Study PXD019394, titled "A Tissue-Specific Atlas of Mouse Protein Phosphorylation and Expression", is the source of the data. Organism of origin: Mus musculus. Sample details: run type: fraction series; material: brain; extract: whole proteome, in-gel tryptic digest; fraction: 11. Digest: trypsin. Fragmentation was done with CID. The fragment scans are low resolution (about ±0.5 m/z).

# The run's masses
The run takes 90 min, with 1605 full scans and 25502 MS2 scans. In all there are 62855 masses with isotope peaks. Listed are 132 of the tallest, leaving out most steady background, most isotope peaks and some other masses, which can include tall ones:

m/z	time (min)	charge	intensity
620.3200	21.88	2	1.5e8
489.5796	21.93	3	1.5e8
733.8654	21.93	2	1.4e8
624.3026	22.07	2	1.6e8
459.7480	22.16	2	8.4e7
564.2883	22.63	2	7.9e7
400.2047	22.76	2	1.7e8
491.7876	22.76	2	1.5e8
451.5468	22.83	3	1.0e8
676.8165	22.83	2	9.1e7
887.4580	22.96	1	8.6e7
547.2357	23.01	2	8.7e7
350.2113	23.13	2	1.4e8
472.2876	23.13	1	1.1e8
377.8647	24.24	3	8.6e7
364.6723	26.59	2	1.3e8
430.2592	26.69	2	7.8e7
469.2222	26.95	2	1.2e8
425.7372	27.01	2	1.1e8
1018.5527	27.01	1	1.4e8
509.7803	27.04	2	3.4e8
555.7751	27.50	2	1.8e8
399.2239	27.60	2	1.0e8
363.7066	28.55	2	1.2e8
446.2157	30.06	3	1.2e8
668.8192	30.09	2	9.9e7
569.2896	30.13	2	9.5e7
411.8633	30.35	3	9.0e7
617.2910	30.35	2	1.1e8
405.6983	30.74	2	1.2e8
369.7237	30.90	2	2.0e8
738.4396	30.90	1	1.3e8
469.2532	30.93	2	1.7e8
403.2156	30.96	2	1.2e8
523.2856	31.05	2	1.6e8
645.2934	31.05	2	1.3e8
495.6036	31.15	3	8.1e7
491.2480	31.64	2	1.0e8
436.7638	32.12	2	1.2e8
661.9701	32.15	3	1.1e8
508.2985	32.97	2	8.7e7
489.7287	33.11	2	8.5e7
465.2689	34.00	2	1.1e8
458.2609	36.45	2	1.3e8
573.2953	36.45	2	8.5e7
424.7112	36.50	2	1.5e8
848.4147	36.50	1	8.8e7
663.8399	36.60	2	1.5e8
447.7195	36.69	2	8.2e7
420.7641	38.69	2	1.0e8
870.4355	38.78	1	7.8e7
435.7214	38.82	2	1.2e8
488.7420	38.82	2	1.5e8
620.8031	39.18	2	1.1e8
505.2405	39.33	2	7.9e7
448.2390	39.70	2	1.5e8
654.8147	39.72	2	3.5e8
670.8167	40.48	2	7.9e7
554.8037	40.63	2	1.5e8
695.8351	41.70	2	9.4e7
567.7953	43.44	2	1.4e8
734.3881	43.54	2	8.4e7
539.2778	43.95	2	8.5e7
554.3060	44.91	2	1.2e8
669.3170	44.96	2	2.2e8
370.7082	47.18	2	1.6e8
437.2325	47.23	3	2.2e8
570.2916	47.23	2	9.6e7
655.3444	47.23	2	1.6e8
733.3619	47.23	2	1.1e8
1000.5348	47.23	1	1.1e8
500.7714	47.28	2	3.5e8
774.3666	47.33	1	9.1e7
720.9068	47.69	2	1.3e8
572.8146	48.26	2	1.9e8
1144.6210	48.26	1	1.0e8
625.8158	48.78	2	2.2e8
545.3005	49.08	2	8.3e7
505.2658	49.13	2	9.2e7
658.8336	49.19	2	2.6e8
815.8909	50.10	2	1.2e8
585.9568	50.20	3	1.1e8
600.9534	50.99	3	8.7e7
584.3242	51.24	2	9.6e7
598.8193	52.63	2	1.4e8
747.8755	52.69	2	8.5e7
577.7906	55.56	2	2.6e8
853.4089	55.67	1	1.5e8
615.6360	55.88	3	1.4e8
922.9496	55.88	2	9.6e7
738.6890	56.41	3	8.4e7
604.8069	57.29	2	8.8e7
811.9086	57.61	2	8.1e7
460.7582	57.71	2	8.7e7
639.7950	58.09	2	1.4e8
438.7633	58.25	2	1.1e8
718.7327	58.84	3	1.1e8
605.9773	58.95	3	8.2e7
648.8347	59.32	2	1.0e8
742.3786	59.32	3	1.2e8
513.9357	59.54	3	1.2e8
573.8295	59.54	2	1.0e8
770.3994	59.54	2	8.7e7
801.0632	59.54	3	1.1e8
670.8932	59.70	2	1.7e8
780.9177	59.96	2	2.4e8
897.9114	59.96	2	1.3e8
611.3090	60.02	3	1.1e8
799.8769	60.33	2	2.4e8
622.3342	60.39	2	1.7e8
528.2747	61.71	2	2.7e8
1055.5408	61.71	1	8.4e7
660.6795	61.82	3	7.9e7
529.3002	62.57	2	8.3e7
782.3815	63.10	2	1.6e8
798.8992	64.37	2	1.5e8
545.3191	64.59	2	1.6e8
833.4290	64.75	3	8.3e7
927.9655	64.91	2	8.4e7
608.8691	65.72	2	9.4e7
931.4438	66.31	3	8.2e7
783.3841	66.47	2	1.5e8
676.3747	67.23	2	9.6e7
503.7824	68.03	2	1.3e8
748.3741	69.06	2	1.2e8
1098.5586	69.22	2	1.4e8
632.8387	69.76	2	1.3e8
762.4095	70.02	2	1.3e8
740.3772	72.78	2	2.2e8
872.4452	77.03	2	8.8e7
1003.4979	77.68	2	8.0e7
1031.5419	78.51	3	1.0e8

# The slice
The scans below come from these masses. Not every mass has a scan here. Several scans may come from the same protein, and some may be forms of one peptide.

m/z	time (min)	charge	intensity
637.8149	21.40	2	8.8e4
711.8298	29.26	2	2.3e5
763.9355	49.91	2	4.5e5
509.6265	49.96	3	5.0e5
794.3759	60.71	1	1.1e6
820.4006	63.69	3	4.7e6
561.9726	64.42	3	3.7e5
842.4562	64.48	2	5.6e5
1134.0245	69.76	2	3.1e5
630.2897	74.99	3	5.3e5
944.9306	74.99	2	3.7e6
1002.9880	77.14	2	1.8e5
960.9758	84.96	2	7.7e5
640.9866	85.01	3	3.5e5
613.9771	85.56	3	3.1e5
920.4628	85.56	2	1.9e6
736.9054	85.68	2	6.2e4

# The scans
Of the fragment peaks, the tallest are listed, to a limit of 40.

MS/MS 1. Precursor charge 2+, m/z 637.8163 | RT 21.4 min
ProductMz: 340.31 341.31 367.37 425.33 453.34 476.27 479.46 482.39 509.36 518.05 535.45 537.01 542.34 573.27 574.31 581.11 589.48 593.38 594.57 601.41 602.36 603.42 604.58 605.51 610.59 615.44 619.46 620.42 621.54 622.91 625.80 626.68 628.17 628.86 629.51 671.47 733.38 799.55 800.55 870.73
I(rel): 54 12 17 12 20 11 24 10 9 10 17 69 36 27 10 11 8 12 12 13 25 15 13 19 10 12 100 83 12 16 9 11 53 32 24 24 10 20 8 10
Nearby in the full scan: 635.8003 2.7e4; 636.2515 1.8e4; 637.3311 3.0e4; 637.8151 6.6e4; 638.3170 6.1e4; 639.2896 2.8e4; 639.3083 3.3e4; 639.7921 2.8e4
Peak labels:
542.34	y(6)
671.47	y(7) +E
799.55	y(8) +K
870.73	y(9) +A
479.46	y(10)²⁺ +S
537.01	y(11)²⁺ +D
594.57	y(12)²⁺ +D
476.27	b(5)
733.38	b(7) +KE
628.86	p-H2O²⁺
800.55	y(8) M+1
Interpretation: SDDSAKEPLAGGK (0.99)
From: Probable gluconokinase (Idnk, Q8R0J8)

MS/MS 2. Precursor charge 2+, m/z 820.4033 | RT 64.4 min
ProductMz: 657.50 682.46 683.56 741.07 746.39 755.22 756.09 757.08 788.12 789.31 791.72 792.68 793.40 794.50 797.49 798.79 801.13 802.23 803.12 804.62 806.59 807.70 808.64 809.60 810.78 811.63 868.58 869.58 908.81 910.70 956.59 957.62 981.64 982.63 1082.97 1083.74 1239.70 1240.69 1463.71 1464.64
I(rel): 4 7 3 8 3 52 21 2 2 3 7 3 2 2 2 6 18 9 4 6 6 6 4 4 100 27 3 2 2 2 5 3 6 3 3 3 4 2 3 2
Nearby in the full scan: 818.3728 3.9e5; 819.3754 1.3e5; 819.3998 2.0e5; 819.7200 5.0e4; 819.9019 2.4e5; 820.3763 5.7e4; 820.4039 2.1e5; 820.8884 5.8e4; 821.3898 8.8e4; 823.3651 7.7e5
Peak labels:
682.46	y(6)
868.58	y(8) +GE
981.64	y(9) +L
1239.70	y(11) +EE
755.22	y(13)²⁺ +LR
657.50	b(5)
956.59	b(8) +LGE
1463.71	b(13)
810.78	p-H2O²⁺
683.56	y(6) M+1
869.58	y(8) M+1
957.62	b(8) M+1
982.63	y(9) M+1
1240.69	y(11) M+1
1464.64	b(13) M+1
Interpretation: ELREELGEAMSAFR isolated at M+2 (0.99)
From: U8 snoRNA-decapping enzyme (Nudt16, Q6P3D0)

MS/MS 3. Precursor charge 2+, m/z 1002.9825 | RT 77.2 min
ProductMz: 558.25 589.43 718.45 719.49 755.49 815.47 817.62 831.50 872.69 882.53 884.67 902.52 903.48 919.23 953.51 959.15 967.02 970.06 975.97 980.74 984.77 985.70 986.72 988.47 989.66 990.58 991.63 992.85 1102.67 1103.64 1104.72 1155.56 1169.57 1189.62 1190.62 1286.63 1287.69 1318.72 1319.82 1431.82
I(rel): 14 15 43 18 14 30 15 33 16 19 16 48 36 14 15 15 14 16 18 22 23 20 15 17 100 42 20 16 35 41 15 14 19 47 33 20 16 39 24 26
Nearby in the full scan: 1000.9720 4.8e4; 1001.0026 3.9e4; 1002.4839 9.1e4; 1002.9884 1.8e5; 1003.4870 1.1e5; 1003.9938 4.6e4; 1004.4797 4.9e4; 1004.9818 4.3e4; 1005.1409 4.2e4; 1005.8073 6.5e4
Peak labels:
589.43	y(5)
718.45	y(6) +E
831.50	y(7) +I
989.66	y(9) +SA
1102.67	y(10) +L
1189.62	y(11) +S
1318.72	y(12) +E
1431.82	y(13) +L
967.02	y(17)²⁺
815.47	b(7)
1286.63	b(12)
1155.56	b(11)-H2O
902.52	y(8) or b(8)
719.49	y(6) M+1
990.58	y(9) M+1
1190.62	y(11) M+1
1287.69	b(12) M+1
1319.82	y(12) M+1
Interpretation: AEDQELESLSAIEAELEK isolated at M+1 (0.90)
From: Chromogranin-A (Chga, P26339)

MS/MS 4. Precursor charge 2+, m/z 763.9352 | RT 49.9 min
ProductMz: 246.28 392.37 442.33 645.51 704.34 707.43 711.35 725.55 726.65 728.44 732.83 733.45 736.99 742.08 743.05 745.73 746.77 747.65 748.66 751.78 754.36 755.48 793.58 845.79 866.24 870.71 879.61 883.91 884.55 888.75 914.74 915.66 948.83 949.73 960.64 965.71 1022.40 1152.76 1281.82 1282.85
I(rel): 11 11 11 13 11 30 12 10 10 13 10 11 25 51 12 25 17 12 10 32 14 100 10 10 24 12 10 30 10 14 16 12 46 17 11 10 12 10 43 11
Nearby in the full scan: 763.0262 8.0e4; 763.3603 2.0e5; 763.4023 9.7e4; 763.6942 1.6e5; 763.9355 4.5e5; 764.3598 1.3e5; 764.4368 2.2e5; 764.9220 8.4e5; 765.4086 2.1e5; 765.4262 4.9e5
Peak labels:
246.28	y(2) +AR
914.74	y(8)
1152.76	b(10)
1281.82	b(11) +E
915.66	y(8) M+1
1282.85	b(11) M+1
Interpretation: RLTLEQLQAVEAR (0.90)
From: U8 snoRNA-decapping enzyme (Nudt16, Q6P3D0)

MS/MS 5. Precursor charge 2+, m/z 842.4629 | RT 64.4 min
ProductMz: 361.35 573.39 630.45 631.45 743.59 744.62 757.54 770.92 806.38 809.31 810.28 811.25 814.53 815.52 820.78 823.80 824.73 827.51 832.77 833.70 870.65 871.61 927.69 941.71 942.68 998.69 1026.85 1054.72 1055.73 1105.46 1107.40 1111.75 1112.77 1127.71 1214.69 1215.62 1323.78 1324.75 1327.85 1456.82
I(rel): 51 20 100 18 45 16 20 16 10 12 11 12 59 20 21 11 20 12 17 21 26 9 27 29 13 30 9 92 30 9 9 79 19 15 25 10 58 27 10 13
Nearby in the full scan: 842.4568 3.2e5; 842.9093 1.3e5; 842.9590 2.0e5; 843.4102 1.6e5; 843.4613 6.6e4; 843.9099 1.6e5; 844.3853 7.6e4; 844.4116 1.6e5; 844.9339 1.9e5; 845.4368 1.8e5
Peak labels:
361.35	y(2) +WR
573.39	y(4) +PD
630.45	y(5) +G
743.59	y(6) +L
814.53	y(7) +A
927.69	y(8) +L
998.69	y(9) +A
1127.71	y(10) +E
1214.69	y(11) +S
1327.85	y(12) +L
1456.82	y(13) +E
757.54	b(7)
870.65	b(8) +L
941.71	b(9) +A
1054.72	b(10) +L
1111.75	b(11) +G
1323.78	b(13) +PD
833.70	p-H2O²⁺
631.45	y(5) M+1
744.62	y(6) M+1
815.52	y(7) M+1
871.61	b(8) M+1
942.68	b(9) M+1
1055.73	b(10) M+1
1112.77	b(11) M+1
1215.62	y(11) M+1
1324.75	b(13) M+1
Interpretation: KVELSEALALGPDWR (0.90)
From: U8 snoRNA-decapping enzyme (Nudt16, Q6P3D0)

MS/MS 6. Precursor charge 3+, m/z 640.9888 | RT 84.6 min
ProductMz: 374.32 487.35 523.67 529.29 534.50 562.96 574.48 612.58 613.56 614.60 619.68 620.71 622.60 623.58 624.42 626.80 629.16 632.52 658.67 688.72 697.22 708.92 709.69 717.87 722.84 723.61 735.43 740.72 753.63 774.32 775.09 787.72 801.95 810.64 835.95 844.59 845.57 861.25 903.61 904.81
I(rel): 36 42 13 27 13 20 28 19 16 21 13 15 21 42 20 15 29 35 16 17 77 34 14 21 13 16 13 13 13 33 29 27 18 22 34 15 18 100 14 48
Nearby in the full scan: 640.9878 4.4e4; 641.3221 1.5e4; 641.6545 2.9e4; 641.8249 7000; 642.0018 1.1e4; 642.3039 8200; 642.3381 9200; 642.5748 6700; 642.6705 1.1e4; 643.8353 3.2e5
Peak labels:
374.32	y(4)
487.35	y(5) +I
753.63	y(14)²⁺
810.64	y(16)²⁺ +GG
903.61	y(18)²⁺ +GE
529.29	b(6)
844.59	b(9) +PAF
717.87	b(14)²⁺
774.32	b(15)²⁺ +I
708.92	b(14)-H2O²⁺
697.22	y(13)²⁺ or b(8)
Interpretation: DGEGGLPAFLENSFIGAAR (0.90)
From: U8 snoRNA-decapping enzyme (Nudt16, Q6P3D0)

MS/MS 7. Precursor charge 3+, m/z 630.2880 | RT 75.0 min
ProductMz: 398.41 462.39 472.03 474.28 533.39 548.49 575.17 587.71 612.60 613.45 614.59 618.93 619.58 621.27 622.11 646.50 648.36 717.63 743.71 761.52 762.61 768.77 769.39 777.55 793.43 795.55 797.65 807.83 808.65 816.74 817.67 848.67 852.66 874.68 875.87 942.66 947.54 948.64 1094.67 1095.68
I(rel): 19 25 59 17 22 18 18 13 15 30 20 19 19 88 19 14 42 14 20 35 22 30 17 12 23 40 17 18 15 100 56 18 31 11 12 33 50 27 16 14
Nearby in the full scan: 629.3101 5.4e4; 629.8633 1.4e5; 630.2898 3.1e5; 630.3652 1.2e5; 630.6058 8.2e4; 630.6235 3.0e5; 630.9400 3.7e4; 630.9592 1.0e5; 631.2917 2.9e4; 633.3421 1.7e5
Peak labels:
533.39	y(4)
648.36	y(5) +D
795.55	y(6) +F
398.41	y(6)²⁺
942.66	y(7) +F
472.03	y(7)²⁺
816.74	y(13)²⁺
717.63	b(7)
848.67	b(8) +M
947.54	b(9) +V
1094.67	b(10) +F
621.27	b(11)²⁺ +F
777.55	y(6)-H2O
612.60	b(11)-H2O²⁺
948.64	b(9) M+1
1095.68	b(10) M+1
Interpretation: TGVPFSQMVFFDDENR (0.90)
From: Magnesium-dependent phosphatase 1 (Mdp1, Q9D967)

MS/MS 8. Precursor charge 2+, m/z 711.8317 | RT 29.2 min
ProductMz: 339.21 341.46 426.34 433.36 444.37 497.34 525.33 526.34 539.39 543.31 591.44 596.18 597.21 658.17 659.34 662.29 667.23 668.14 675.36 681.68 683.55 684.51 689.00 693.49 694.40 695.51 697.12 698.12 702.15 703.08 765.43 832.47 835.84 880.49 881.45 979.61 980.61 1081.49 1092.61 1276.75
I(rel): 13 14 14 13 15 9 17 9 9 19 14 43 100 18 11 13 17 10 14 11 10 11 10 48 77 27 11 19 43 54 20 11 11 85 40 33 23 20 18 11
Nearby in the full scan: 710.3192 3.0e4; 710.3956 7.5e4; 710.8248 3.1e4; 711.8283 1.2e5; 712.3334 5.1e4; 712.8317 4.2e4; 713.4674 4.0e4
Peak labels:
433.36	y(4)
591.44	y(6) +GT
765.43	y(7) +C[Propionamide]
880.49	y(8) +D
979.61	y(9) +V
1092.61	y(10) +L
444.37	b(5)
543.31	b(6) +V
832.47	b(8) +DC[Propionamide]
1276.75	b(13)
426.34	b(5)-H2O
525.33	b(6)-H2O
703.08	p-H2O²⁺
881.45	y(8) M+1
980.61	y(9) M+1
Interpretation: SDGALVDC[Propionamide]GTSAQK (0.85)
From: Sepiapterin reductase (Spr, Q64105)

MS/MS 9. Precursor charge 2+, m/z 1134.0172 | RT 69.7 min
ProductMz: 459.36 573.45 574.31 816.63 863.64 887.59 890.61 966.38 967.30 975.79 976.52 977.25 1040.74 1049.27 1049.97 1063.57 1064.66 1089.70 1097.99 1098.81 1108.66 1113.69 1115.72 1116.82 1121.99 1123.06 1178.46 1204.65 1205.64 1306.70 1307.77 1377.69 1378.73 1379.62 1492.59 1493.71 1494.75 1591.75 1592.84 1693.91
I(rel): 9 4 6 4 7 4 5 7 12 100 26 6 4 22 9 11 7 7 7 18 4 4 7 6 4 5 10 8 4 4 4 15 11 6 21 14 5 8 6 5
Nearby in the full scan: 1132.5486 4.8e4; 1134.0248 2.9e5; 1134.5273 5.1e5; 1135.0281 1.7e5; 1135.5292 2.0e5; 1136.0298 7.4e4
Peak labels:
459.36	y(4)
574.31	y(5) +D
816.63	y(7) +LE
976.52	y(8) +C[Carbamidomethyl]
1063.57	y(9) +S
1178.46	y(10) +D
1306.70	y(11) +Q
1377.69	y(12) +A
1492.59	y(13) +D
1591.75	y(14) +V
975.79	y(18)²⁺
1049.27	y(19)²⁺ +F
890.61	b(9)
1089.70	b(11) +AQ
1204.65	b(12) +D
1693.91	b(16)
1064.66	y(9) M+1
1205.64	b(12) M+1
1378.73	y(12) M+1
1493.71	y(13) M+1
1592.84	y(14) M+1
Interpretation: LGFPGGFVDAQDSC[Carbamidomethyl]LEDGLNR (0.90)
From: U8 snoRNA-decapping enzyme (Nudt16, Q6P3D0)

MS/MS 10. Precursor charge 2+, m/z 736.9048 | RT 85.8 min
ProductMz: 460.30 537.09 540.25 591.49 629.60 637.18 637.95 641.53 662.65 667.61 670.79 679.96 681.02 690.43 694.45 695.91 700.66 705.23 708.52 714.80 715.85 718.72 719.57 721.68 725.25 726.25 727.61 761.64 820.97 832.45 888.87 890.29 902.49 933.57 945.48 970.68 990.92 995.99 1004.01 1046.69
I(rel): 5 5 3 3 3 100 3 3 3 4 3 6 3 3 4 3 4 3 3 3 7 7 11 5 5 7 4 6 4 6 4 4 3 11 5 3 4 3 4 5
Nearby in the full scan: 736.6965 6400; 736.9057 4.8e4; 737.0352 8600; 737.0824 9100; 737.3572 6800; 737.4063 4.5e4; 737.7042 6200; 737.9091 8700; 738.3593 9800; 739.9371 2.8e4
Peak labels:
460.30	y(4)
591.49	y(5) +M
690.43	y(6) +V
832.45	y(8) +AA
933.57	y(9) +T
1046.69	y(10) +I
637.18	y(12)²⁺ +PE
641.53	b(6)
694.45	b(7)-H2O
Interpretation: SLPEITAAVMEALK (0.99)
From: Probable gluconokinase (Idnk, Q8R0J8)

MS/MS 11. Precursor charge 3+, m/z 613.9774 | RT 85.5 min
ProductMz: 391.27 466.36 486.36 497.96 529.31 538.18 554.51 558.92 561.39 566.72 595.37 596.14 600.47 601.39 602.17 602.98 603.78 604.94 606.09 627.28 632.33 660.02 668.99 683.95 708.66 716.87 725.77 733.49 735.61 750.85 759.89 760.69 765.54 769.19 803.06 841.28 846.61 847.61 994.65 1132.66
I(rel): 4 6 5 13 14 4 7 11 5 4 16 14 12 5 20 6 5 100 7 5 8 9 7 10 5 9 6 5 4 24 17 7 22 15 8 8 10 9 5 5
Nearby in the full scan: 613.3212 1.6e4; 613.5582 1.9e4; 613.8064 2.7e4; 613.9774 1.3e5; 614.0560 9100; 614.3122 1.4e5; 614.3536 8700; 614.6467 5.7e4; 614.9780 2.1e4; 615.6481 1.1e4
Peak labels:
466.36	y(4)
595.37	y(5) +E
708.66	y(6) +L
765.54	y(7) +G
994.65	y(9) +TQ
497.96	y(9)²⁺
554.51	y(10)²⁺ +L
604.94	y(11)²⁺ +T
668.99	y(12)²⁺ +Q
725.77	y(13)²⁺ +L
769.19	y(14)²⁺ +S
391.27	b(4)
632.33	b(6) +LQ
733.49	b(7) +T
846.61	b(8) +L
1132.66	b(11) +TQG
660.02	y(12)-H2O²⁺
759.89	y(14)-H2O²⁺
486.36	b(5)-H2O
529.31	b(10)-H2O²⁺
803.06	b(15)-H2O²⁺
Interpretation: DGMSLQTLTQGLETFAK (0.99)
From: Magnesium-dependent phosphatase 1 (Mdp1, Q9D967)

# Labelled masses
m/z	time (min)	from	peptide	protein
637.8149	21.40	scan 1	SDDSAKEPLAGGK	Idnk
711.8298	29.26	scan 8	SDGALVDC[Propionamide]GTSAQK	Spr
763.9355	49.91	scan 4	RLTLEQLQAVEAR	Nudt16
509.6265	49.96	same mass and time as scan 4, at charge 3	RLTLEQLQAVEAR	Nudt16
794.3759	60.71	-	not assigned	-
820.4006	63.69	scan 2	ELREELGEAMSAFR isolated at M+2	Nudt16
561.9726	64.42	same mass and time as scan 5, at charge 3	KVELSEALALGPDWR	Nudt16
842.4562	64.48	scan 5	KVELSEALALGPDWR	Nudt16
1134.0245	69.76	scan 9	LGFPGGFVDAQDSC[Carbamidomethyl]LEDGLNR	Nudt16
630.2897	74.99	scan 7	TGVPFSQMVFFDDENR	Mdp1
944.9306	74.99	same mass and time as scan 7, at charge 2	TGVPFSQMVFFDDENR	Mdp1
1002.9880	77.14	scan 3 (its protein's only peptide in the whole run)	AEDQELESLSAIEAELEK isolated at M+1	Chga (rests on one peptide)
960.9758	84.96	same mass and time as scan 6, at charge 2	DGEGGLPAFLENSFIGAAR	Nudt16
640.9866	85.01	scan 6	DGEGGLPAFLENSFIGAAR	Nudt16
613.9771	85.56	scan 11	DGMSLQTLTQGLETFAK	Mdp1
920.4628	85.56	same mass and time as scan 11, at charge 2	DGMSLQTLTQGLETFAK	Mdp1
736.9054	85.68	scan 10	SLPEITAAVMEALK	Idnk

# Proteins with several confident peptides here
- Scans 1 and 10: 2 peptides of Probable gluconokinase (Idnk, Q8R0J8). These scans cover residues 105-117 and 171-184 of its 184 residues.
- Scans 2, 4, 5, 6 and 9: 5 peptides of U8 snoRNA-decapping enzyme (Nudt16, Q6P3D0). These scans cover residues 6-20, 55-89, 114-126 and 150-168 of its 195 residues.
- Scans 7 and 11: 2 peptides of Magnesium-dependent phosphatase 1 (Mdp1, Q9D967). These scans cover residues 111-126 and 143-159 of its 164 residues.